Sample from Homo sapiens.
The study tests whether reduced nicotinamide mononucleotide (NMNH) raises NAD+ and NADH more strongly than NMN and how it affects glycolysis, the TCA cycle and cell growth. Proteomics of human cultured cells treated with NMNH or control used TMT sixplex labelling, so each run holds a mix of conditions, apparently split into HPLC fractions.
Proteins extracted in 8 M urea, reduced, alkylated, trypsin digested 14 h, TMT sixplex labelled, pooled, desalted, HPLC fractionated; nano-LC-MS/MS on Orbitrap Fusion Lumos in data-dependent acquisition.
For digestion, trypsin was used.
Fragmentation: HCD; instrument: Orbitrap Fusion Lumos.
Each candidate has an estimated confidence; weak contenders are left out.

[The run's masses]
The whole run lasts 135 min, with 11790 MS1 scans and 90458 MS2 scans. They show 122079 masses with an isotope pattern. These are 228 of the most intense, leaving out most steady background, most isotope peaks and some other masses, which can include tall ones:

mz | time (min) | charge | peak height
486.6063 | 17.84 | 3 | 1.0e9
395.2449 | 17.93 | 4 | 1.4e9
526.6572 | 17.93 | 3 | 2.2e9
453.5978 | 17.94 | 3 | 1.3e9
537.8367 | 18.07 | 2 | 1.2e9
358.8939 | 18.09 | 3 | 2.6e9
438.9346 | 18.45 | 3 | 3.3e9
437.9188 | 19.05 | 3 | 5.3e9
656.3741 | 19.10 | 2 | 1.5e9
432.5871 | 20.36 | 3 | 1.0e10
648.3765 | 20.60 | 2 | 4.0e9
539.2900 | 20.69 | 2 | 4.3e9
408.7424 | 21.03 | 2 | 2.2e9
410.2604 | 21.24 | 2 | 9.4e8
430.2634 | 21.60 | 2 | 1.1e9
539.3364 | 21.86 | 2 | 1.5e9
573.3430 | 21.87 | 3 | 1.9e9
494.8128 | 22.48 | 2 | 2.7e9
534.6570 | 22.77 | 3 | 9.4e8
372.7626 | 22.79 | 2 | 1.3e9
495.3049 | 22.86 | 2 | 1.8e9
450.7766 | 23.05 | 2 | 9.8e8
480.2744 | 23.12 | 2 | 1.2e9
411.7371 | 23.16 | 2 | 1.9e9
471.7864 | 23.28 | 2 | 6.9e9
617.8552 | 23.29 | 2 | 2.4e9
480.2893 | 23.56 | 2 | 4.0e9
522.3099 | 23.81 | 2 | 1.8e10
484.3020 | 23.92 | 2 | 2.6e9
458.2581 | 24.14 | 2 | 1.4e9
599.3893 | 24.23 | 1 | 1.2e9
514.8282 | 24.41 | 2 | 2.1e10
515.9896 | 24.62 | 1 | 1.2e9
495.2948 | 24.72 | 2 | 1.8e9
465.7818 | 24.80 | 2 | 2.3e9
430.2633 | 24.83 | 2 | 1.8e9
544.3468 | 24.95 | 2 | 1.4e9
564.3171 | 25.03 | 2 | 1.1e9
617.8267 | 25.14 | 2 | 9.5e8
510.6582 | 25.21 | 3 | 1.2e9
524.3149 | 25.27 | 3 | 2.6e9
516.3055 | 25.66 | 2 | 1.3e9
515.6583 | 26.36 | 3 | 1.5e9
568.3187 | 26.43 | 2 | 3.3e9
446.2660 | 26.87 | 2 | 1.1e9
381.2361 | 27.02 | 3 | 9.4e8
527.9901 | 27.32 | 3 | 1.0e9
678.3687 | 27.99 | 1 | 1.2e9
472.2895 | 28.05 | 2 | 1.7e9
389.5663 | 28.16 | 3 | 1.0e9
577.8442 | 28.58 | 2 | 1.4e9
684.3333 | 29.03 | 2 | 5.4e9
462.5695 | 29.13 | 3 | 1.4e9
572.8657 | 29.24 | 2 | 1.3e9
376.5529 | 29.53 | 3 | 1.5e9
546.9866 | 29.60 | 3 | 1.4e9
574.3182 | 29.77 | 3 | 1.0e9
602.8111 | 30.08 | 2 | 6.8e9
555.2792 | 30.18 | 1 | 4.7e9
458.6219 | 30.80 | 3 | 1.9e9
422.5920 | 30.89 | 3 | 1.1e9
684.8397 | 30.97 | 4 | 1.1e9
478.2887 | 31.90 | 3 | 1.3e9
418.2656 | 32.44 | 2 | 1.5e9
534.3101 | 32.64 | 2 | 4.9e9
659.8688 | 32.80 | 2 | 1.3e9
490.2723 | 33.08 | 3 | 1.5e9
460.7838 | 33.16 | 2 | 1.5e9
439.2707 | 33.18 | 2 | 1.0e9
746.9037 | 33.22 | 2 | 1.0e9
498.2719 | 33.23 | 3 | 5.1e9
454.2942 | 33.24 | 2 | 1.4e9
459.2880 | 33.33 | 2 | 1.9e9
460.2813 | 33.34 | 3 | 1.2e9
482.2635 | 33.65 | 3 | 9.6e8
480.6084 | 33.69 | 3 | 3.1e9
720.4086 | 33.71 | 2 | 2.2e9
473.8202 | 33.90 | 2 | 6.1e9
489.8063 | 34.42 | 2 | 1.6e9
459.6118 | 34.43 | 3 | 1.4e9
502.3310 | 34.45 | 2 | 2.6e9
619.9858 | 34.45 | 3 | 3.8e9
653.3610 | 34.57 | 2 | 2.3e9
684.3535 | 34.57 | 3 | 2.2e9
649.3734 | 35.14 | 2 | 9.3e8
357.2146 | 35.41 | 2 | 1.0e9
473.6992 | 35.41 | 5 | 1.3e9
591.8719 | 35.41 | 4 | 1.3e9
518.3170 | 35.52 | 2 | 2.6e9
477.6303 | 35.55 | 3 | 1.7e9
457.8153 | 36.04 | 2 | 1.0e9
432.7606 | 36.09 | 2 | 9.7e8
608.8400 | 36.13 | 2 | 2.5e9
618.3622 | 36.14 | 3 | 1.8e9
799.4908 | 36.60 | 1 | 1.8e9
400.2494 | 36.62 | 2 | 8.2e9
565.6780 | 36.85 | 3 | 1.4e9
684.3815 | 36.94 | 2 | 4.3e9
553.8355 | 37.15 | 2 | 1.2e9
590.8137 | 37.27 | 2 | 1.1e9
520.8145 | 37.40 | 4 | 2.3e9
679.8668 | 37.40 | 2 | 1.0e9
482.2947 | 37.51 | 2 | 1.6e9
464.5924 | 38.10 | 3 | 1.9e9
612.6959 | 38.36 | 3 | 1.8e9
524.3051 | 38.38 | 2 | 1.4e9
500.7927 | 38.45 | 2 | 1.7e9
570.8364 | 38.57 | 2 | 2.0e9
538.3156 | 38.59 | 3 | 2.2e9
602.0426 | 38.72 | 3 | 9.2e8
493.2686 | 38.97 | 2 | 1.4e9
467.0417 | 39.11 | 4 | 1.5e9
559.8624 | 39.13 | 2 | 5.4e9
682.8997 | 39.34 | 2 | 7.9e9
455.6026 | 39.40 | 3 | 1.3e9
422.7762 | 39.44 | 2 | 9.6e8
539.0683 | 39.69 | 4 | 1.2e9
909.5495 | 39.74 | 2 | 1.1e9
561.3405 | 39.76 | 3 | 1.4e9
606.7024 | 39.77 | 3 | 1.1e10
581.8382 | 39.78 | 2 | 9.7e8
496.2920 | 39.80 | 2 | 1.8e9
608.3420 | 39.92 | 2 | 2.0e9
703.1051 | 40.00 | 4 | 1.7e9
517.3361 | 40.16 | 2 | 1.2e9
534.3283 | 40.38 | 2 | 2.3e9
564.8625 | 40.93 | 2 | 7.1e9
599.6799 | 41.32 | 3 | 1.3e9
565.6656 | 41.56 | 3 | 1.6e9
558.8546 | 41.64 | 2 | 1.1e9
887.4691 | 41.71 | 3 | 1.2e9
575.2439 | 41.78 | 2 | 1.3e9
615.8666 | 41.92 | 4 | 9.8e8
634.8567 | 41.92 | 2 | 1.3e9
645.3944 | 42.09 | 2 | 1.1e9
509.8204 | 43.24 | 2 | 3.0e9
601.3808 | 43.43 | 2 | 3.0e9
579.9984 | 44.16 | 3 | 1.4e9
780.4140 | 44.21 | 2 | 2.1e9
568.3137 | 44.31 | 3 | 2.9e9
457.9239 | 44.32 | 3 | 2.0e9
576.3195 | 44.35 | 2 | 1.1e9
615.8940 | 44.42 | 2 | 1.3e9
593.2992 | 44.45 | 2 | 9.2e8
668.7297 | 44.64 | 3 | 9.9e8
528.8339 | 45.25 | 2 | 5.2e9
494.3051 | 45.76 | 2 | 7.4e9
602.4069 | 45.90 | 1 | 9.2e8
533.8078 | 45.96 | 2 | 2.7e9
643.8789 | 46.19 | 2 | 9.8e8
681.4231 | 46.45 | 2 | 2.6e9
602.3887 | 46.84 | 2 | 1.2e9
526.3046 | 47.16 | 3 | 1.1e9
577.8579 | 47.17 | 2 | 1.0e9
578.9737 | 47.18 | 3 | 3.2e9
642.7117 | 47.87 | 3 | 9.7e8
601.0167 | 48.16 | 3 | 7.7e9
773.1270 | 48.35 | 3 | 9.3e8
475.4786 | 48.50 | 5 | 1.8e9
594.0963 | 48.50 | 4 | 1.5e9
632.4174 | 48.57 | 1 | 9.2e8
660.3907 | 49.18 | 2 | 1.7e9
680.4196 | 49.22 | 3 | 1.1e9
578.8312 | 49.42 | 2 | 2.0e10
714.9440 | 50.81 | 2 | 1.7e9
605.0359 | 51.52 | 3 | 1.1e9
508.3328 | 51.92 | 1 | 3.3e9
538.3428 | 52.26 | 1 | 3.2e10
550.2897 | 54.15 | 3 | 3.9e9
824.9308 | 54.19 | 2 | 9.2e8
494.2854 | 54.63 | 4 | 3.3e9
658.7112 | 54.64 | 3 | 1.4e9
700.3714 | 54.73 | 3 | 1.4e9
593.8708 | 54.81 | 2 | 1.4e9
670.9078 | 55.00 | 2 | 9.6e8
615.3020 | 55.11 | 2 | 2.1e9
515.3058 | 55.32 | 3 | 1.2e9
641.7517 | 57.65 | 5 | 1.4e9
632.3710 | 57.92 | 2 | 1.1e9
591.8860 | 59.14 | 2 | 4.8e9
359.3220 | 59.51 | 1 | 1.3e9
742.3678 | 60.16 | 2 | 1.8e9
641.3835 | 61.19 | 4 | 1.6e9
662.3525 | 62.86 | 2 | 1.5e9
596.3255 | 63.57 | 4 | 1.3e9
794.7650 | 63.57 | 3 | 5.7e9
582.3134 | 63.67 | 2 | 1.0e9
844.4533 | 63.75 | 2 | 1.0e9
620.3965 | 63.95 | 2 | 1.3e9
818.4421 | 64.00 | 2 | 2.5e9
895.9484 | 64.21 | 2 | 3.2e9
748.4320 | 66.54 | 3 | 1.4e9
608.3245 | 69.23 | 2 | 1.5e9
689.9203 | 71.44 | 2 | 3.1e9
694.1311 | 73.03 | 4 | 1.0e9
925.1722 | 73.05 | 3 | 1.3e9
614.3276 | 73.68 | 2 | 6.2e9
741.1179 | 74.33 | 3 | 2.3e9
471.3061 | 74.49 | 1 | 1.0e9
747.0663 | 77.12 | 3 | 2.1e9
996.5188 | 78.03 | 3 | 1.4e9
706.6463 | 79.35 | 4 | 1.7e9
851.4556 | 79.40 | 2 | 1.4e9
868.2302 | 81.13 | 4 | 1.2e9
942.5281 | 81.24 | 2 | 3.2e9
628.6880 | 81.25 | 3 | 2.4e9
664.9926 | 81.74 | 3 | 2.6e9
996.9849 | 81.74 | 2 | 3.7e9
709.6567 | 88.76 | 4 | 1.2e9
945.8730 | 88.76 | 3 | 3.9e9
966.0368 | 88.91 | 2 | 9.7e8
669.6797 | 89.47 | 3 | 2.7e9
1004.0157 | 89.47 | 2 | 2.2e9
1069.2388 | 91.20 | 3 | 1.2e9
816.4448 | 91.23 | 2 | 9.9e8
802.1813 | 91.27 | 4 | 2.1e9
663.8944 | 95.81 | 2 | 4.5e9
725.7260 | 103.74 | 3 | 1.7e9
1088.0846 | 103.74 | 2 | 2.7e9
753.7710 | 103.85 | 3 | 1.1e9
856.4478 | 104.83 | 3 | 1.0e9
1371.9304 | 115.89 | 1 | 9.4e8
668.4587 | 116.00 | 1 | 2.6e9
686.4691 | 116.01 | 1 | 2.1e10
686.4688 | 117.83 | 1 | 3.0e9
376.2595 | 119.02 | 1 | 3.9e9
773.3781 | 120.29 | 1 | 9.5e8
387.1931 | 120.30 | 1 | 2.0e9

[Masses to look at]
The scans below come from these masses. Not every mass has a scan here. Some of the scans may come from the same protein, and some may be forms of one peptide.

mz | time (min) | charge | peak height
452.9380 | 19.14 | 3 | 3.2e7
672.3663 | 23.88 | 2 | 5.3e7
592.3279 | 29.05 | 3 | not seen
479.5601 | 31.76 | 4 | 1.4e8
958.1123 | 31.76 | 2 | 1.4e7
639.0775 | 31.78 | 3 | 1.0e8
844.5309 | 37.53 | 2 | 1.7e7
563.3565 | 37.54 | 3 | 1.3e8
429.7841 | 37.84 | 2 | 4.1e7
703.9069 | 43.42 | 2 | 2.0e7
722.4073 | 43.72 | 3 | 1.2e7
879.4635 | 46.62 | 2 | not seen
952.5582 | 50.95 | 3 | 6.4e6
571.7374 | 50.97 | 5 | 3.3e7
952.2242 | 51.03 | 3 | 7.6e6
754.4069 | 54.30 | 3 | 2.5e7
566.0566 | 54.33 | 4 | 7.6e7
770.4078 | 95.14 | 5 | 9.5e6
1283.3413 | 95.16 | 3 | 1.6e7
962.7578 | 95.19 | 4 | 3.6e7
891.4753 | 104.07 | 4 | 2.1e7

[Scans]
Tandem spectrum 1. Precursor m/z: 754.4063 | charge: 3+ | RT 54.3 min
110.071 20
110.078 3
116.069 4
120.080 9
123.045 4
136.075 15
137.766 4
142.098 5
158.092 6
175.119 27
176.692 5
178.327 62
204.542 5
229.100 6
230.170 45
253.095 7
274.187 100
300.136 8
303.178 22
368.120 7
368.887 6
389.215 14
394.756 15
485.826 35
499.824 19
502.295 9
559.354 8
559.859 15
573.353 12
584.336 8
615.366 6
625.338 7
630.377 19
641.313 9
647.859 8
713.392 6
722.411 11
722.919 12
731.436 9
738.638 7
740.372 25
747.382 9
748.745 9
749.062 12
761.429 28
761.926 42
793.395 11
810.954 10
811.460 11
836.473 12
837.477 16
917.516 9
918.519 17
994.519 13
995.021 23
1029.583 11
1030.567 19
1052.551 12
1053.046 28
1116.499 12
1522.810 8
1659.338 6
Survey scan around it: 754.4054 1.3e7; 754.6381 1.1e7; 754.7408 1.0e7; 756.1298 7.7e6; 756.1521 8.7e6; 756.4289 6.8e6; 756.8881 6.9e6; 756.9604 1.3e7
Peptide call: [TMT6plex]-GK[TMT6plex]SGPLFNFDVHDDVR
Estimated probability: 0.99
Next best: nothing close
Identified fragments: 110.071 -> imm H, 120.080 -> imm F, 158.092 -> y(1)-NH3, 175.119 -> y(1), 230.170 -> cleaved tag, 274.187 -> y(2), 368.120 -> int(HDD), 389.215 -> y(3), 394.756 -> b(4)^2, 499.824 -> b(6)^2, 573.353 -> b(7)^2, 630.377 -> b(8)^2, 740.372 -> y(6), 748.745 -> precursor-NH3^3, 761.429 -> b(10)^2, 761.926 -> b(10)^2 13C, 810.954 -> b(11)^2, 811.460 -> b(11)^2 13C, 994.519 -> b(14)^2, 995.021 -> b(14)^2 13C, 1116.499 -> y(9)

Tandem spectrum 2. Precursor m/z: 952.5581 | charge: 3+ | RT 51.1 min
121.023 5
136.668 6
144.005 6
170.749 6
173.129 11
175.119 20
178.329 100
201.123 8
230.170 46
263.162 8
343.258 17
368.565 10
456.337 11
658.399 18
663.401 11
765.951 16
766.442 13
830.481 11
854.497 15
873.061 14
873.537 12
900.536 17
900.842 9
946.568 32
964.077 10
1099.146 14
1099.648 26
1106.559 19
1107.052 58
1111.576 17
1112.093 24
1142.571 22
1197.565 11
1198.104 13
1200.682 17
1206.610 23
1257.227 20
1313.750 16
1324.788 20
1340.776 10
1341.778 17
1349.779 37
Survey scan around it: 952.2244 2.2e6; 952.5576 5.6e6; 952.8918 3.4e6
Peptide call: [TMT6plex]-LLSDATVEK[TMT6plex]DESHAGK[TMT6plex]VVLR as its M+1 isotope
Estimated probability: 0.90
Next best: nothing close
Identified fragments: 175.119 -> y(1), 230.170 -> cleaved tag, 343.258 -> b(1), 456.337 -> b(2), 658.399 -> b(4), 830.481 -> b(6), 1099.146 -> y(16)^2, 1099.648 -> y(16)^2 13C, 1324.788 -> y(10), 1340.776 -> b(19)^2

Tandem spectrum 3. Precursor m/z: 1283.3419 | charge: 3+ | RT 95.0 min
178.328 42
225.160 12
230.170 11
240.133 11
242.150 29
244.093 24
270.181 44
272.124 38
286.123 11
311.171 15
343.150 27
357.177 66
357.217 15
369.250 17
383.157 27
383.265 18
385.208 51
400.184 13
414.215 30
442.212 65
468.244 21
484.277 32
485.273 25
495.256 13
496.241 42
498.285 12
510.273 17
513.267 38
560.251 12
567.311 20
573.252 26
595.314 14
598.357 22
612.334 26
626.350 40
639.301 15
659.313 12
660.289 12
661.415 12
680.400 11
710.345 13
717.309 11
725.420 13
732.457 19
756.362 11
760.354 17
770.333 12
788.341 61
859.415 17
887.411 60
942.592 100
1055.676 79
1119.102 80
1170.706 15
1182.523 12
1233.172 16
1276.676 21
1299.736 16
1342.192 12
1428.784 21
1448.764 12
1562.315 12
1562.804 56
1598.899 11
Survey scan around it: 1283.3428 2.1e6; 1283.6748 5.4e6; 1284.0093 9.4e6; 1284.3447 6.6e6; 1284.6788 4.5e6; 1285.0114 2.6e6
Peptide call: IQDVGLVPMGGVMSGAVPAAAAQEAVEEDIPIAK[TMT6plex]ER
Estimated probability: 0.90
Next best: nothing close
Identified fragments: 230.170 -> cleaved tag, 240.133 -> int(PAA), 242.150 -> b(2), 270.181 -> int(VGL), 272.124 -> int(DVG), 286.123 -> int(PMG), 311.171 -> int(PAAA), 357.177 -> b(3), 369.250 -> int(VGLV), 385.208 -> int(DVGL), 400.184 -> int(QDVG), 442.212 -> int(PMGGV), 485.273 -> a(5), 495.256 -> b(5)-H2O, 496.241 -> b(5)-NH3, 513.267 -> b(5), 573.252 -> int(PMGGVM), 598.357 -> a(6), 626.350 -> b(6), 661.415 -> y(3), 725.420 -> b(7), 732.457 -> y(4), 942.592 -> y(6), 1055.676 -> y(7), 1119.102 -> y(19)^2, 1170.706 -> y(8), 1299.736 -> y(9), 1428.784 -> y(10), 1562.315 -> y(29)^2, 1598.899 -> y(12)

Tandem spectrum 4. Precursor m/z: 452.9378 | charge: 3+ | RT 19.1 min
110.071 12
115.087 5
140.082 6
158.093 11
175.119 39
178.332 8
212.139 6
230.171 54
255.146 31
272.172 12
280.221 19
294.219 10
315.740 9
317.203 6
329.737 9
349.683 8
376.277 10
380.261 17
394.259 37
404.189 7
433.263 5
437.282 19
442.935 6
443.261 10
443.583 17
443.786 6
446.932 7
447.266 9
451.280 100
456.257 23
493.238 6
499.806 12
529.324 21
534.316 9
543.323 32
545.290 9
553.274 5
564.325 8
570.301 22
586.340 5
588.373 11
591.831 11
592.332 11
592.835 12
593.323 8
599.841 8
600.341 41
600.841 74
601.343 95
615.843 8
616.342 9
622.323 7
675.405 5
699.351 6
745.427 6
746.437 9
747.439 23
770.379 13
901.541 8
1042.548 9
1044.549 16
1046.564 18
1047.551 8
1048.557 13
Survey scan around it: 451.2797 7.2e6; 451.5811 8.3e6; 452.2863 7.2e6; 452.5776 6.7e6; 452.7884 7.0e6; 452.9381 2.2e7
Peptide call: [TMT6plex]-K[TMT6plex]AENPSPR
Estimated probability: 0.99
Next best: nothing close
Identified fragments: 158.093 -> y(1)-NH3, 175.119 -> y(1), 230.171 -> cleaved tag, 255.146 -> y(2)-NH3, 272.172 -> y(2), 294.219 -> b(1)^2, 329.737 -> b(2)^2, 394.259 -> b(3)^2, 446.932 -> precursor-H2O^3, 447.266 -> precursor-NH3^3, 451.280 -> b(4)^2, 456.257 -> y(4), 499.806 -> b(5)^2, 534.316 -> b(6)-H2O^2, 543.323 -> b(6)^2, 553.274 -> y(5)-NH3, 570.301 -> y(5), 770.379 -> y(7)

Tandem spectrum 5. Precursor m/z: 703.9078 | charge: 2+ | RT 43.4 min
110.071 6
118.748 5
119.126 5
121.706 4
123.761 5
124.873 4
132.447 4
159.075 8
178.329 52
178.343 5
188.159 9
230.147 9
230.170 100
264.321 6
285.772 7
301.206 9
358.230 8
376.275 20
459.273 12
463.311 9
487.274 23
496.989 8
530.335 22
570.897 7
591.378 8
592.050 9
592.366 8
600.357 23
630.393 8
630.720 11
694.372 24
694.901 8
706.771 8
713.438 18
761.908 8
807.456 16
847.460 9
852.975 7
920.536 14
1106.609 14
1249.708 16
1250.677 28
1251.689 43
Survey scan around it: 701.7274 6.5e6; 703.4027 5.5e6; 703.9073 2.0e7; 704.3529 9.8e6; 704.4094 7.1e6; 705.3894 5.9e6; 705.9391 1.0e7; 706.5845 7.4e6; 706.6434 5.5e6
Peptide call: [TMT6plex]-AGELIGTC[Carbamidomethyl]K[TMT6plex]
Estimated probability: 0.99
Next best: nothing close
Identified fragments: 230.170 -> cleaved tag, 301.206 -> b(1), 358.230 -> b(2), 376.275 -> y(1), 459.273 -> a(3), 487.274 -> b(3), 600.357 -> b(4), 694.372 -> y(4), 694.901 -> precursor-H2O^2, 713.438 -> b(5), 807.456 -> y(5), 920.536 -> y(6), 1106.609 -> y(8)

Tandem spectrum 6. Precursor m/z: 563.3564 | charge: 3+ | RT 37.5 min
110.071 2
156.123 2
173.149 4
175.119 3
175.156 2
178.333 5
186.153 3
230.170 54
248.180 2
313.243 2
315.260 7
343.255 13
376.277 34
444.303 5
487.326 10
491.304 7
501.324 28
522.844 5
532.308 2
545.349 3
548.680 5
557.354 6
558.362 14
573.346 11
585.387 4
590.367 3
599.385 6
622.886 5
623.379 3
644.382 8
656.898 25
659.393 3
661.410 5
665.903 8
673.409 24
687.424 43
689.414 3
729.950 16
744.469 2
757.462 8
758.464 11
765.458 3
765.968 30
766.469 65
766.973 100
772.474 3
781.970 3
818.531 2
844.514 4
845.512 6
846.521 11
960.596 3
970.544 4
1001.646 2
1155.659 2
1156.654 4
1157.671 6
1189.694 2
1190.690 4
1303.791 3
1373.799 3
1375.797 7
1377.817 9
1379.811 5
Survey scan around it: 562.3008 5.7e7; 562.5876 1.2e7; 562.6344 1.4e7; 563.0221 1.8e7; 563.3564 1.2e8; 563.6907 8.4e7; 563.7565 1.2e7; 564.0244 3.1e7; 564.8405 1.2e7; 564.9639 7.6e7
Peptide call: [TMT6plex]-LTEAK[TMT6plex]PVDK[TMT6plex]
Estimated probability: 0.99
Next best: nothing close
Identified fragments: 230.170 -> cleaved tag, 315.260 -> a(1), 343.255 -> b(1), 376.277 -> y(1), 444.303 -> b(2), 491.304 -> y(2), 501.324 -> b(5)^2, 522.844 -> y(5)^2, 545.349 -> a(3), 557.354 -> precursor-H2O^3, 558.362 -> y(6)^2, 573.346 -> b(3), 590.367 -> y(3), 599.385 -> b(7)^2, 622.886 -> y(7)^2, 644.382 -> b(4), 656.898 -> b(8)^2, 659.393 -> int(TEAK[TMT6plex]), 673.409 -> y(8)^2, 687.424 -> y(4), 1001.646 -> b(5)

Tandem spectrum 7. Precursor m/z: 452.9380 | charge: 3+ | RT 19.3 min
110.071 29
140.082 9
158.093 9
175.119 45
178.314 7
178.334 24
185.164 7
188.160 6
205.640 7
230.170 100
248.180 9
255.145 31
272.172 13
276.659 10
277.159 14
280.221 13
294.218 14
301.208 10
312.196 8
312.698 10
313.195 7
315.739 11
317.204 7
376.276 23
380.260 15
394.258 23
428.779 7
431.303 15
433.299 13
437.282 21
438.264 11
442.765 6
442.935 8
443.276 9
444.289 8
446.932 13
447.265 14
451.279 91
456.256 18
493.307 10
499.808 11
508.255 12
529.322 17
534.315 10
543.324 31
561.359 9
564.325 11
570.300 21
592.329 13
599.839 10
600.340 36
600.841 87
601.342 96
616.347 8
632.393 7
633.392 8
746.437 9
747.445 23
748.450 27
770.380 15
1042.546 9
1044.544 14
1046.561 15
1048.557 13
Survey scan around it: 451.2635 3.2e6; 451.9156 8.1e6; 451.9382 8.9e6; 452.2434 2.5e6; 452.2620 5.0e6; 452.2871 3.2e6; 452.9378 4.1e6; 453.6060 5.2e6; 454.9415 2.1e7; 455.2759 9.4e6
The same precursor as scan 4 and at about the same time. Shared peaks include that scan's b(4)^2, b(5)^2, b(6)^2, y(1), y(2), y(4), y(5) and y(7).
Peptide call: [TMT6plex]-K[TMT6plex]AENPSPR
Estimated probability: 0.99
Next best: nothing close
Identified fragments: 158.093 -> y(1)-NH3, 175.119 -> y(1), 230.170 -> cleaved tag, 255.145 -> y(2)-NH3, 272.172 -> y(2), 294.218 -> b(1)^2, 394.258 -> b(3)^2, 442.765 -> b(4)-NH3^2, 446.932 -> precursor-H2O^3, 447.265 -> precursor-NH3^3, 451.279 -> b(4)^2, 456.256 -> y(4), 499.808 -> b(5)^2, 534.315 -> b(6)-H2O^2, 543.324 -> b(6)^2, 570.300 -> y(5), 770.380 -> y(7)

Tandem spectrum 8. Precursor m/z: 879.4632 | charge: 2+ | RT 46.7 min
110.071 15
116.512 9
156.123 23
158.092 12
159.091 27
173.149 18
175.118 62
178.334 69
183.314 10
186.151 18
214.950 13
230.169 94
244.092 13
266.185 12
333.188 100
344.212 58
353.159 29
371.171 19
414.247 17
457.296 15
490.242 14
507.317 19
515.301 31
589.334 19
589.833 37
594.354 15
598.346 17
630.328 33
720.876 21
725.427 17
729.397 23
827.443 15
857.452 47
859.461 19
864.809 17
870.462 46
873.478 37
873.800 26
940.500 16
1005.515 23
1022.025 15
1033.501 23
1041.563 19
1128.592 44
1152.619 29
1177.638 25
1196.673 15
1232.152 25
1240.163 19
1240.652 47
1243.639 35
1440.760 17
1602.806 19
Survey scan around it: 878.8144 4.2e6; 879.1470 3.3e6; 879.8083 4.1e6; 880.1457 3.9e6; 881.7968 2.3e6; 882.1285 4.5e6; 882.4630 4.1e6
Peptide call: [TMT6plex]-GLDDSTGGTPLTPAAR
Estimated probability: 0.90
Next best: nothing close
Identified fragments: 158.092 -> y(1)-NH3, 175.118 -> y(1), 230.169 -> cleaved tag, 414.247 -> y(4), 515.301 -> b(3), 630.328 -> b(4), 725.427 -> y(7), 870.462 -> precursor-H2O^2, 1033.501 -> b(9), 1041.563 -> y(11), 1128.592 -> y(12), 1243.639 -> b(11)

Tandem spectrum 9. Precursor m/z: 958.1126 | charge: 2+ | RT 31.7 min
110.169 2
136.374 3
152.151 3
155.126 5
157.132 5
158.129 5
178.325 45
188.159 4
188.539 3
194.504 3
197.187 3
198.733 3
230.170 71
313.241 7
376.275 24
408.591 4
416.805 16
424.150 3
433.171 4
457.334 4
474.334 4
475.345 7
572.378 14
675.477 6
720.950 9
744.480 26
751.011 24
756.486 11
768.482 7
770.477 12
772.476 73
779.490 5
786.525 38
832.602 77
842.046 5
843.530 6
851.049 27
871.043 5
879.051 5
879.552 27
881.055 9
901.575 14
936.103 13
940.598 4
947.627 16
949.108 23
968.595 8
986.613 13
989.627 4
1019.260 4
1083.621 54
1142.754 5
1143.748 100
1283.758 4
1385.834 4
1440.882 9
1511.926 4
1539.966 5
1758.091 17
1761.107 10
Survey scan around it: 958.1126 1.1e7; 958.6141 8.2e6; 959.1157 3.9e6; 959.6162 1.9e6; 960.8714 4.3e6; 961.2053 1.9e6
Peptide call: LTEAK[TMT6plex]PVDK[TMT6plex]VK[TMT6plex]
Estimated probability: 0.99
Next best: nothing close
Identified fragments: 230.170 -> cleaved tag, 376.275 -> y(1), 457.334 -> y(2)-H2O, 475.345 -> y(2), 572.378 -> y(6)^2, 720.950 -> b(9)^2, 744.480 -> a(5), 751.011 -> y(7)^2, 768.482 -> int(PVDK[TMT6plex]V), 770.477 -> b(10)^2, 772.476 -> b(5), 786.525 -> y(8)^2, 832.602 -> y(3), 842.046 -> y(9)-H2O^2, 851.049 -> y(9)^2, 901.575 -> y(10)^2, 940.598 -> a(7), 947.627 -> y(4), 949.108 -> precursor-H2O^2, 968.595 -> b(7), 1083.621 -> b(8), 1143.748 -> y(6), 1440.882 -> b(9), 1539.966 -> b(10)

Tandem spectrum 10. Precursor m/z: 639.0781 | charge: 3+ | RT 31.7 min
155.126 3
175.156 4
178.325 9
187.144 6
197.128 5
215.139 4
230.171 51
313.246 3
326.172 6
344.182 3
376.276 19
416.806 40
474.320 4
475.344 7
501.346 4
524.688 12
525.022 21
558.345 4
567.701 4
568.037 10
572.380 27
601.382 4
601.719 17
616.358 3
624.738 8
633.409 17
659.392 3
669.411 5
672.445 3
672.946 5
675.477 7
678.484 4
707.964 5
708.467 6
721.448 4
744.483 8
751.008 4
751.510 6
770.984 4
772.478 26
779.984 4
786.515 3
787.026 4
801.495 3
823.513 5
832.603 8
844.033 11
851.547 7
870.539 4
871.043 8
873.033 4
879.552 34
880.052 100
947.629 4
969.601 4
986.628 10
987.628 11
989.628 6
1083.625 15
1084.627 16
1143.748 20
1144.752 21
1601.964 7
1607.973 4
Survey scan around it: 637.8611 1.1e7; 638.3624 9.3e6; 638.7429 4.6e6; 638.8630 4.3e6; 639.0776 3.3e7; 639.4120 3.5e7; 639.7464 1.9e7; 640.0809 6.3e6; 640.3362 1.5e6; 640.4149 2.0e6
The same neutral mass as scan 9, at another charge and at about the same time. Shared peaks include scan 9's b(8), y(1), y(2), y(3), y(4), y(6), y(6)^2 and y(7)^2.
Peptide call: LTEAK[TMT6plex]PVDK[TMT6plex]VK[TMT6plex]
Estimated probability: 0.99
Next best: nothing close
Identified fragments: 187.144 -> a(2), 197.128 -> b(2)-H2O, 215.139 -> b(2), 230.171 -> cleaved tag, 326.172 -> b(3)-H2O, 344.182 -> b(3), 376.276 -> y(1), 416.806 -> y(3)^2, 474.320 -> y(4)^2, 475.344 -> y(2), 524.688 -> y(8)^3, 525.022 -> y(8)^3 13C, 558.345 -> int(EAK[TMT6plex]), 567.701 -> y(9)^3, 572.380 -> y(6)^2, 601.382 -> y(10)^3, 633.409 -> precursor-NH3^3, 659.392 -> int(TEAK[TMT6plex]), 669.411 -> int(K[TMT6plex]PVD), 744.483 -> a(5), 751.008 -> y(7)^2, 751.510 -> y(7)^2 13C, 772.478 -> b(5), 832.603 -> y(3), 947.629 -> y(4), 1083.625 -> b(8), 1084.627 -> b(8) 13C, 1143.748 -> y(6), 1144.752 -> y(6) 13C

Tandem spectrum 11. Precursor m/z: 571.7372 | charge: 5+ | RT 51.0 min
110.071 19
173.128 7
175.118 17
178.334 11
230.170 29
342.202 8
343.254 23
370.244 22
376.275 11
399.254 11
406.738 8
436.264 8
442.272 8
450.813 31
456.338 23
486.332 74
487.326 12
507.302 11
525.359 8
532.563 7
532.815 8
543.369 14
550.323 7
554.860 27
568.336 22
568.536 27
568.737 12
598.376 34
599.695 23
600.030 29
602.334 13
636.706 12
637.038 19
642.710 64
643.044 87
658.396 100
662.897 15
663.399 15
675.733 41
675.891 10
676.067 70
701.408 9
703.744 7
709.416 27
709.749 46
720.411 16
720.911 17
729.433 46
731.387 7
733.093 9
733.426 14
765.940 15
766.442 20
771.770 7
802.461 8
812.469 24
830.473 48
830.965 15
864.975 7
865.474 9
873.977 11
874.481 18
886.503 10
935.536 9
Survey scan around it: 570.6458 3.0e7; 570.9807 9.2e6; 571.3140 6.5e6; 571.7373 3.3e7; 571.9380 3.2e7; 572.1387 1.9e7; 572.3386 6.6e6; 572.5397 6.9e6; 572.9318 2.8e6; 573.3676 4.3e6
Peptide call: [TMT6plex]-LLSDATVEK[TMT6plex]DESHAGK[TMT6plex]VVLR
Estimated probability: 0.99
Next best: nothing close
Identified fragments: 110.071 -> imm H, 175.118 -> y(1), 230.170 -> cleaved tag, 343.254 -> b(1), 370.244 -> y(8)^3, 399.254 -> y(9)^3, 442.272 -> y(10)^3, 450.813 -> y(6)^2, 456.338 -> b(2), 525.359 -> b(3)-H2O, 543.369 -> b(3), 554.860 -> y(8)^2, 568.336 -> precursor-NH3^5, 568.536 -> precursor-NH3^5 13C, 568.737 -> precursor-NH3^5 13C2, 598.376 -> y(9)^2, 599.695 -> y(12)^3, 600.030 -> y(12)^3 13C, 602.334 -> int(EK[TMT6plex]D), 642.710 -> y(13)^3, 643.044 -> y(13)^3 13C, 658.396 -> b(4), 662.897 -> y(10)^2, 663.399 -> y(10)^2 13C, 675.733 -> y(14)^3, 676.067 -> y(14)^3 13C, 709.416 -> y(15)^3, 709.749 -> y(15)^3 13C, 720.411 -> y(11)^2, 720.911 -> y(11)^2 13C, 729.433 -> b(5), 733.093 -> y(16)^3, 733.426 -> y(16)^3 13C, 765.940 -> b(10)^2, 766.442 -> b(10)^2 13C, 812.469 -> b(6)-H2O, 830.473 -> b(6), 864.975 -> b(12)-H2O^2, 865.474 -> b(12)-H2O^2 13C, 873.977 -> b(12)^2, 874.481 -> b(12)^2 13C

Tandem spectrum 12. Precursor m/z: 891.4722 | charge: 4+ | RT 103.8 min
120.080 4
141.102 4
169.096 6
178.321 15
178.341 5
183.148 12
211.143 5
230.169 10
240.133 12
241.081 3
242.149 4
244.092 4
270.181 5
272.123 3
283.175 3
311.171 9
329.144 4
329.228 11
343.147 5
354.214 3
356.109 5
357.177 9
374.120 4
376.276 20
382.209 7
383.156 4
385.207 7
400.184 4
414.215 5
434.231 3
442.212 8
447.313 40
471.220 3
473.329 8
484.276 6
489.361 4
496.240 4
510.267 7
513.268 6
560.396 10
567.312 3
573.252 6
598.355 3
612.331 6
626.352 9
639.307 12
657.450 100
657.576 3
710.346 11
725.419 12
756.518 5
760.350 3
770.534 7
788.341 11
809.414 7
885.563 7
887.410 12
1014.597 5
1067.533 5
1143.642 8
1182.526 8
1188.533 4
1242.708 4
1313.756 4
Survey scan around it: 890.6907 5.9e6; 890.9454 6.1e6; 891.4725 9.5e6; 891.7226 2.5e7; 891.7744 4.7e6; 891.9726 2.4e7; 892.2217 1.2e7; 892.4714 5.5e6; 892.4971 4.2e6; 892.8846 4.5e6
Against scan 3, the neutral mass is about 285.14 Da lighter. Recurring here: that scan's b(2), b(3), b(5), b(6) and b(7). Moved by the same mass: scan 3's y(3) to 376.276 (y(1) here), y(4) to 447.313 (y(2) here), y(6) to 657.450 (y(4) here), y(7) to 770.534 (y(5) here), y(8) to 885.563 (y(6) here).
Peptide call: IQDVGLVPMGGVMSGAVPAAAAQEAVEEDIPIAK[TMT6plex]
Estimated probability: 0.90
Next best: nothing close
Identified fragments: 141.102 -> int(PA-CO), 169.096 -> int(PA), 183.148 -> int(IP-CO), 211.143 -> int(IP), 230.169 -> cleaved tag, 240.133 -> int(PAA), 242.149 -> b(2), 244.092 -> int(QD), 270.181 -> int(VGL), 272.123 -> int(DVG), 311.171 -> int(PAAA), 329.144 -> int(AQE), 329.228 -> y(4)^2, 356.109 -> int(EED-H2O), 357.177 -> b(3), 374.120 -> int(EED), 376.276 -> y(1), 382.209 -> int(PAAAA), 385.207 -> int(DVGL), 400.184 -> int(QDVG), 442.212 -> int(PMGGV), 447.313 -> y(2), 496.240 -> b(5)-NH3, 510.267 -> int(PAAAAQ), 513.268 -> b(5), 560.396 -> y(3), 573.252 -> int(PMGGVM), 598.355 -> a(6), 626.352 -> b(6), 657.450 -> y(4), 725.419 -> b(7), 770.534 -> y(5), 885.563 -> y(6), 1014.597 -> y(7), 1143.642 -> y(8), 1242.708 -> y(9), 1313.756 -> y(10)

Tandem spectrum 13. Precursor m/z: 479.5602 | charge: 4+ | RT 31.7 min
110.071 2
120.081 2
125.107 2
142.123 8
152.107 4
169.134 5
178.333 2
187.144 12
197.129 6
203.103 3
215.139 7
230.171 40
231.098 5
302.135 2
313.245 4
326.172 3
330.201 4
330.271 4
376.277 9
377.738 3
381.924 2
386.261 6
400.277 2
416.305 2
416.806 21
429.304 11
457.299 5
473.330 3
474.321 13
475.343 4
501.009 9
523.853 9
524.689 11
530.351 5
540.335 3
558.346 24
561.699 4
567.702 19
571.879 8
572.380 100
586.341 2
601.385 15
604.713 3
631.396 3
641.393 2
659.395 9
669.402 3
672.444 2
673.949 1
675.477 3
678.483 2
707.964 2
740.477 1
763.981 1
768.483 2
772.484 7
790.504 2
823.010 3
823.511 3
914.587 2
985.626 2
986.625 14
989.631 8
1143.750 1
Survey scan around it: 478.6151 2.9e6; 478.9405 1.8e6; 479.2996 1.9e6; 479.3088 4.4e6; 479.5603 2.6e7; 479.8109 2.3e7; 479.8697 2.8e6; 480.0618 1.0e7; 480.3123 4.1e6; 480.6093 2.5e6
The same neutral mass as scan 10, in a different charge state and at about the same time. The peaks in common include that scan's y(2), y(3)^2, y(4)^2, y(6), y(6)^2, y(8)^3, y(9)^3 and y(10)^3.
Peptide call: LTEAK[TMT6plex]PVDK[TMT6plex]VK[TMT6plex]
Estimated probability: 0.99
Next best: nothing close
Identified fragments: 187.144 -> a(2), 197.129 -> b(2)-H2O, 203.103 -> int(TE-CO), 215.139 -> b(2), 230.171 -> cleaved tag, 231.098 -> int(TE), 302.135 -> int(TEA), 326.172 -> b(3)-H2O, 376.277 -> y(1), 377.738 -> b(5)-H2O^2, 381.924 -> y(6)^3, 416.806 -> y(3)^2, 429.304 -> int(AK[TMT6plex]), 474.321 -> y(4)^2, 475.343 -> y(2), 501.009 -> y(7)^3, 523.853 -> y(5)^2, 524.689 -> y(8)^3, 540.335 -> int(EAK[TMT6plex]-H2O), 558.346 -> int(EAK[TMT6plex]), 567.702 -> y(9)^3, 572.380 -> y(6)^2, 601.385 -> y(10)^3, 659.395 -> int(TEAK[TMT6plex]), 768.483 -> int(PVDK[TMT6plex]V), 772.484 -> b(5), 1143.750 -> y(6)

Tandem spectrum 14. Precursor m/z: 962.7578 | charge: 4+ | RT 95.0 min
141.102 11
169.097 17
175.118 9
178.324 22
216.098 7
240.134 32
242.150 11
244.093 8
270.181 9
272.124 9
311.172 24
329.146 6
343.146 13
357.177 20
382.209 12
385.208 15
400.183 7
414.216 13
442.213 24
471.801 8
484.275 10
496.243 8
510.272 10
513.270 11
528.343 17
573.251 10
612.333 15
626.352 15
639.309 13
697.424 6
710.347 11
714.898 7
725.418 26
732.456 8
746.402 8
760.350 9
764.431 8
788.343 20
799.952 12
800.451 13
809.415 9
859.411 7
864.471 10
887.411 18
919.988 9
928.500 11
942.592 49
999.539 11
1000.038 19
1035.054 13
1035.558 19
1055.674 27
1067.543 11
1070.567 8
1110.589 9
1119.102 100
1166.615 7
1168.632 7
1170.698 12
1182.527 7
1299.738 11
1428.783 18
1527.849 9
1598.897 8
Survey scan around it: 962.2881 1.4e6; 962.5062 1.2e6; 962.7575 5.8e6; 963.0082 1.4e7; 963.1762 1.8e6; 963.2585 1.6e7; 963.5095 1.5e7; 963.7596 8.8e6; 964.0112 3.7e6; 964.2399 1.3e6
The same neutral mass as scan 3, at another charge and at about the same time. Shared peaks include scan 3's y(4), y(6), y(7), y(8), y(9), y(10), y(12) and y(19)^2.
Peptide call: IQDVGLVPMGGVMSGAVPAAAAQEAVEEDIPIAK[TMT6plex]ER
Estimated probability: 0.99
Next best: nothing close
Identified fragments: 141.102 -> int(PA-CO), 169.097 -> int(PA), 175.118 -> y(1), 216.098 -> int(SGA), 240.134 -> int(PAA), 242.150 -> b(2), 244.093 -> int(QD), 270.181 -> int(VGL), 272.124 -> int(DVG), 311.172 -> int(PAAA), 329.146 -> int(AQE), 357.177 -> b(3), 382.209 -> int(PAAAA), 385.208 -> int(DVGL), 400.183 -> int(QDVG), 442.213 -> int(PMGGV), 471.801 -> y(6)^2, 496.243 -> b(5)-NH3, 513.270 -> b(5), 528.343 -> y(7)^2, 573.251 -> int(PMGGVM), 626.352 -> b(6), 697.424 -> a(7), 714.898 -> y(10)^2, 725.418 -> b(7), 732.456 -> y(4), 746.402 -> y(19)^3, 764.431 -> y(11)^2, 799.952 -> y(12)^2, 800.451 -> y(12)^2 13C, 864.471 -> y(13)^2, 919.988 -> y(14)-NH3^2, 928.500 -> y(14)^2, 942.592 -> y(6), 999.539 -> y(16)^2, 1000.038 -> y(16)^2 13C, 1035.054 -> y(17)^2, 1035.558 -> y(17)^2 13C, 1055.674 -> y(7), 1067.543 -> b(11), 1070.567 -> y(18)^2, 1110.589 -> y(19)-NH3^2, 1119.102 -> y(19)^2, 1166.615 -> b(12), 1168.632 -> y(20)^2, 1170.698 -> y(8), 1299.738 -> y(9), 1428.783 -> y(10), 1527.849 -> y(11), 1598.897 -> y(12)

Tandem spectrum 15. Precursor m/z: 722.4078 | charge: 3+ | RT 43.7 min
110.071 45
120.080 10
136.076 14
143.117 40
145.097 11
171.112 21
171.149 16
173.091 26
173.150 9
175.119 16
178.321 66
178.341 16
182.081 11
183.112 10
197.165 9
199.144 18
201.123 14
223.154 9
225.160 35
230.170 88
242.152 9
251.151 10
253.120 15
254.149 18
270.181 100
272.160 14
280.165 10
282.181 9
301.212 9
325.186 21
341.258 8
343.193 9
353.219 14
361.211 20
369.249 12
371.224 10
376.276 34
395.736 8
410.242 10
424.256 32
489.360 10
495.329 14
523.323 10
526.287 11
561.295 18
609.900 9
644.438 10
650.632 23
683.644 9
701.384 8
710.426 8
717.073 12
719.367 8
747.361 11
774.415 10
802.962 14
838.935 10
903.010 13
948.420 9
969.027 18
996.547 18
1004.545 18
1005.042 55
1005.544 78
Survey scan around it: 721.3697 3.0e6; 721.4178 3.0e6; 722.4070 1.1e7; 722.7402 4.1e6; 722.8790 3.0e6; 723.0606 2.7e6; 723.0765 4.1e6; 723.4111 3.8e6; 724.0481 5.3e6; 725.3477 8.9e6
Peptide call: [TMT6plex]-MAEGEAEGSVK[TMT6plex]EIK[TMT6plex]
Estimated probability: 0.90
Next best: nothing close
Identified fragments: 230.170 -> cleaved tag, 361.211 -> b(1), 376.276 -> y(1), 489.360 -> y(2), 561.295 -> b(3), 609.900 -> y(7)^2, 747.361 -> b(5), 774.415 -> b(11)^2, 802.962 -> y(11)^2, 838.935 -> b(12)^2, 903.010 -> y(13)^2

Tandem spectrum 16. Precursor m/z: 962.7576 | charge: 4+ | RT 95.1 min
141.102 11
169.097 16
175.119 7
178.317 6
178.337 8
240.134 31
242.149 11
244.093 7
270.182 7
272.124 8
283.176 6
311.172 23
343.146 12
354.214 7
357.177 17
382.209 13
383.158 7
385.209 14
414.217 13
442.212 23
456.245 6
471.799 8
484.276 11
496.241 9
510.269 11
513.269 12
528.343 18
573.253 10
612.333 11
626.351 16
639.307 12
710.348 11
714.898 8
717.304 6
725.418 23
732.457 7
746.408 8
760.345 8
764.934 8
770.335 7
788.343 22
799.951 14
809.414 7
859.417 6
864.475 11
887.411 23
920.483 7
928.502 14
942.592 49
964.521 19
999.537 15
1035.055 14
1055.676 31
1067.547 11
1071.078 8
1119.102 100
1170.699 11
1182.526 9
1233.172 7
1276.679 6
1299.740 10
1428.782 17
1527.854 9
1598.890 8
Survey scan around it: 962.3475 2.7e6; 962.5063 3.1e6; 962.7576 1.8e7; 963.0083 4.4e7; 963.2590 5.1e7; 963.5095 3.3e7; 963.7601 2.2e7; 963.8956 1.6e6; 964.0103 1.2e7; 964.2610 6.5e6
The same precursor as scan 14 and at about the same time. Recurring here: scan 14's y(12), y(12)^2, y(13)^2, y(14)^2, y(16)^2, y(17)^2, y(19)^2 and y(19)^3.
Peptide call: IQDVGLVPMGGVMSGAVPAAAAQEAVEEDIPIAK[TMT6plex]ER
Estimated probability: 0.99
Next best: nothing close
Identified fragments: 141.102 -> int(PA-CO), 169.097 -> int(PA), 175.119 -> y(1), 240.134 -> int(PAA), 242.149 -> b(2), 244.093 -> int(QD), 270.182 -> int(VGL), 272.124 -> int(DVG), 311.172 -> int(PAAA), 357.177 -> b(3), 382.209 -> int(PAAAA), 385.209 -> int(DVGL), 442.212 -> int(PMGGV), 456.245 -> b(4), 471.799 -> y(6)^2, 496.241 -> b(5)-NH3, 510.269 -> int(PAAAAQ), 513.269 -> b(5), 528.343 -> y(7)^2, 573.253 -> int(PMGGVM), 626.351 -> b(6), 714.898 -> y(10)^2, 725.418 -> b(7), 732.457 -> y(4), 746.408 -> y(19)^3, 799.951 -> y(12)^2, 864.475 -> y(13)^2, 928.502 -> y(14)^2, 942.592 -> y(6), 999.537 -> y(16)^2, 1035.055 -> y(17)^2, 1055.676 -> y(7), 1067.547 -> b(11), 1119.102 -> y(19)^2, 1170.699 -> y(8), 1299.740 -> y(9), 1428.782 -> y(10), 1527.854 -> y(11), 1598.890 -> y(12)

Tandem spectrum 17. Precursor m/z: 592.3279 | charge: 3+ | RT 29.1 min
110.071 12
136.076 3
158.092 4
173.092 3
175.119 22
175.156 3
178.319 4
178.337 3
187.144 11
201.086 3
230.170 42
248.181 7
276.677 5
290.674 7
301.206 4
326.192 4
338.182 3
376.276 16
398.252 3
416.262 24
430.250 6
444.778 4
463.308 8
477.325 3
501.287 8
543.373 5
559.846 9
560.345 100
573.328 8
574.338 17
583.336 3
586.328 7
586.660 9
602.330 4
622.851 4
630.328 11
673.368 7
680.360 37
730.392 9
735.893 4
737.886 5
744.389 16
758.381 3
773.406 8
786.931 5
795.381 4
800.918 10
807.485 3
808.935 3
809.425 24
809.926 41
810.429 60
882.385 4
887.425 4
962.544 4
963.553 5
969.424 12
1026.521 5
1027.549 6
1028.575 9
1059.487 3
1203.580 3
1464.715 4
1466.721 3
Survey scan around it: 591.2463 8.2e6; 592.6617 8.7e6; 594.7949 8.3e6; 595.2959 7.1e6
Peptide call: [TMT6plex]-AEAEQEK[TMT6plex]DQLR
Estimated probability: 0.99
Next best: nothing close
Identified fragments: 158.092 -> y(1)-NH3, 175.119 -> y(1), 230.170 -> cleaved tag, 301.206 -> b(1), 398.252 -> y(3)-H2O, 416.262 -> y(3), 430.250 -> b(2), 444.778 -> y(5)^2, 501.287 -> b(3), 573.328 -> y(7)^2, 586.328 -> precursor-H2O^3, 586.660 -> precursor-NH3^3, 602.330 -> a(4), 622.851 -> b(7)^2, 630.328 -> b(4), 673.368 -> y(9)^2, 680.360 -> b(8)^2, 730.392 -> a(5), 737.886 -> y(10)^2, 744.389 -> b(9)^2, 758.381 -> b(5), 887.425 -> b(6)

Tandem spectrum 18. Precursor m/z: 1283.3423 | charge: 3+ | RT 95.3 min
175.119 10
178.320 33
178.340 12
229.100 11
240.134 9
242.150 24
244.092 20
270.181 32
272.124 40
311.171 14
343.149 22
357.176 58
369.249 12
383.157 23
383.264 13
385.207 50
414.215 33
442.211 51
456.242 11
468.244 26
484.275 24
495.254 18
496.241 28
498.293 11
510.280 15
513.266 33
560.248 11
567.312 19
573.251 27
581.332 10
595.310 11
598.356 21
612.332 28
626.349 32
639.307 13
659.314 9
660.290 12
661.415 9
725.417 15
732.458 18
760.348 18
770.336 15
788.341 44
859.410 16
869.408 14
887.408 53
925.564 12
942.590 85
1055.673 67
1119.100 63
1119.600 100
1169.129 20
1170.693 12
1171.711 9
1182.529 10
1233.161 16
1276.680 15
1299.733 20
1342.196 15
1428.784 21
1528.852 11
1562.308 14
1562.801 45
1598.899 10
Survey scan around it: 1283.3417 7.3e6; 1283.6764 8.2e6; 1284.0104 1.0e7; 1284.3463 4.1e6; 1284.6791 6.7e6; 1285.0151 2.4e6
Same precursor as scan 3 and at about the same time. Recurring here: scan 3's y(6), y(7), y(8), y(9), y(10), y(12), y(19)^2 and y(29)^2.
Peptide call: IQDVGLVPMGGVMSGAVPAAAAQEAVEEDIPIAK[TMT6plex]ER
Estimated probability: 0.90
Next best: nothing close
Identified fragments: 175.119 -> y(1), 240.134 -> int(PAA), 242.150 -> b(2), 270.181 -> int(VGL), 272.124 -> int(DVG), 311.171 -> int(PAAA), 357.176 -> b(3), 369.249 -> int(VGLV), 385.207 -> int(DVGL), 442.211 -> int(PMGGV), 456.242 -> b(4), 495.254 -> b(5)-H2O, 496.241 -> b(5)-NH3, 513.266 -> b(5), 573.251 -> int(PMGGVM), 598.356 -> a(6), 626.349 -> b(6), 661.415 -> y(3), 725.417 -> b(7), 732.458 -> y(4), 925.564 -> y(6)-NH3, 942.590 -> y(6), 1055.673 -> y(7), 1119.100 -> y(19)^2, 1119.600 -> y(19)^2 13C, 1170.693 -> y(8), 1299.733 -> y(9), 1428.784 -> y(10), 1562.308 -> y(29)^2, 1562.801 -> y(29)^2 13C, 1598.899 -> y(12)

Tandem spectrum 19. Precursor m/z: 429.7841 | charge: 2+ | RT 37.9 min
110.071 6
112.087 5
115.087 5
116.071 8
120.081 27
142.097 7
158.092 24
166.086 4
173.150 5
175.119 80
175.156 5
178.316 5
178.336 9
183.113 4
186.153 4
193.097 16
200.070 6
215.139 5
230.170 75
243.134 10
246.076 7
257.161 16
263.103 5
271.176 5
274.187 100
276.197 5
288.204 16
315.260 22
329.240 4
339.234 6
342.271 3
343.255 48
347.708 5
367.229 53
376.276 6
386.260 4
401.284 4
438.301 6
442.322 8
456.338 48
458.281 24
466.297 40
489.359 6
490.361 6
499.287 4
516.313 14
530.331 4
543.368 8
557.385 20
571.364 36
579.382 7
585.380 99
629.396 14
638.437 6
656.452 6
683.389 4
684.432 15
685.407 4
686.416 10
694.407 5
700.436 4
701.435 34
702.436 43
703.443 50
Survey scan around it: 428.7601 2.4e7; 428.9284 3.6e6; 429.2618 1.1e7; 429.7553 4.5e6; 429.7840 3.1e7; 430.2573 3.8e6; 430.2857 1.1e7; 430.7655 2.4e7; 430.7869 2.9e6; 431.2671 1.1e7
Peptide call: unknown

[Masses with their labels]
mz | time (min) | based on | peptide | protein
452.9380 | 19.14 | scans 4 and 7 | [TMT6plex]-K[TMT6plex]AENPSPR | DTL
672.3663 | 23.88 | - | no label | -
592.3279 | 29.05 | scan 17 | [TMT6plex]-AEAEQEK[TMT6plex]DQLR | OPTN
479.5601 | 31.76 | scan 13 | LTEAK[TMT6plex]PVDK[TMT6plex]VK[TMT6plex] | MRPL12
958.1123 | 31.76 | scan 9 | LTEAK[TMT6plex]PVDK[TMT6plex]VK[TMT6plex] | MRPL12
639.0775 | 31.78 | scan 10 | LTEAK[TMT6plex]PVDK[TMT6plex]VK[TMT6plex] | MRPL12
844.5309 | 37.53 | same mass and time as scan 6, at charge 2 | [TMT6plex]-LTEAK[TMT6plex]PVDK[TMT6plex] | MRPL12
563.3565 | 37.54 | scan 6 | [TMT6plex]-LTEAK[TMT6plex]PVDK[TMT6plex] | MRPL12
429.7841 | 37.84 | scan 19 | no label | -
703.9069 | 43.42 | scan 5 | [TMT6plex]-AGELIGTC[Carbamidomethyl]K[TMT6plex] | DTL
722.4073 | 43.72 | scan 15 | [TMT6plex]-MAEGEAEGSVK[TMT6plex]EIK[TMT6plex] | OPTN
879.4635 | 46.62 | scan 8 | [TMT6plex]-GLDDSTGGTPLTPAAR | NDE1
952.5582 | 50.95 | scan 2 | [TMT6plex]-LLSDATVEK[TMT6plex]DESHAGK[TMT6plex]VVLR as its M+1 isotope | FAM50A
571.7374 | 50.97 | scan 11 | [TMT6plex]-LLSDATVEK[TMT6plex]DESHAGK[TMT6plex]VVLR | FAM50A
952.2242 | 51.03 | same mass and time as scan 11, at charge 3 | [TMT6plex]-LLSDATVEK[TMT6plex]DESHAGK[TMT6plex]VVLR | FAM50A
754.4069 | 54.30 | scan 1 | [TMT6plex]-GK[TMT6plex]SGPLFNFDVHDDVR | FAM50A
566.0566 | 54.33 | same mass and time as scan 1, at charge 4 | [TMT6plex]-GK[TMT6plex]SGPLFNFDVHDDVR | FAM50A
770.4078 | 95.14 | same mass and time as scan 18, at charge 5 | IQDVGLVPMGGVMSGAVPAAAAQEAVEEDIPIAK[TMT6plex]ER | MRPL12
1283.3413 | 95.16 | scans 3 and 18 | IQDVGLVPMGGVMSGAVPAAAAQEAVEEDIPIAK[TMT6plex]ER | MRPL12
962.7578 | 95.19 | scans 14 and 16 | IQDVGLVPMGGVMSGAVPAAAAQEAVEEDIPIAK[TMT6plex]ER | MRPL12
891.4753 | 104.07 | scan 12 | IQDVGLVPMGGVMSGAVPAAAAQEAVEEDIPIAK[TMT6plex] | MRPL12

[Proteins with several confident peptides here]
- Scans 1, 2 and 11: 2 peptides of Protein FAM50A (FAM50A, Q14320). These scans cover residues 274-309 of its 339 residues.
- Scans 3, 6, 9, 10, 12, 13, 14, 16 and 18: 4 peptides of Large ribosomal subunit protein bL12m (MRPL12, P52815). These scans cover residues 92-127 and 134-144 of its 198 residues.
- Scans 4, 5 and 7: 2 peptides of Denticleless protein homolog (DTL, Q9NZJ0). These scans cover residues 129-137 and 671-678 of its 730 residues.
- Scans 15 and 17: 2 peptides of Optineurin (OPTN, Q96CV9). These scans cover residues 134-144 and 183-196 of its 577 residues.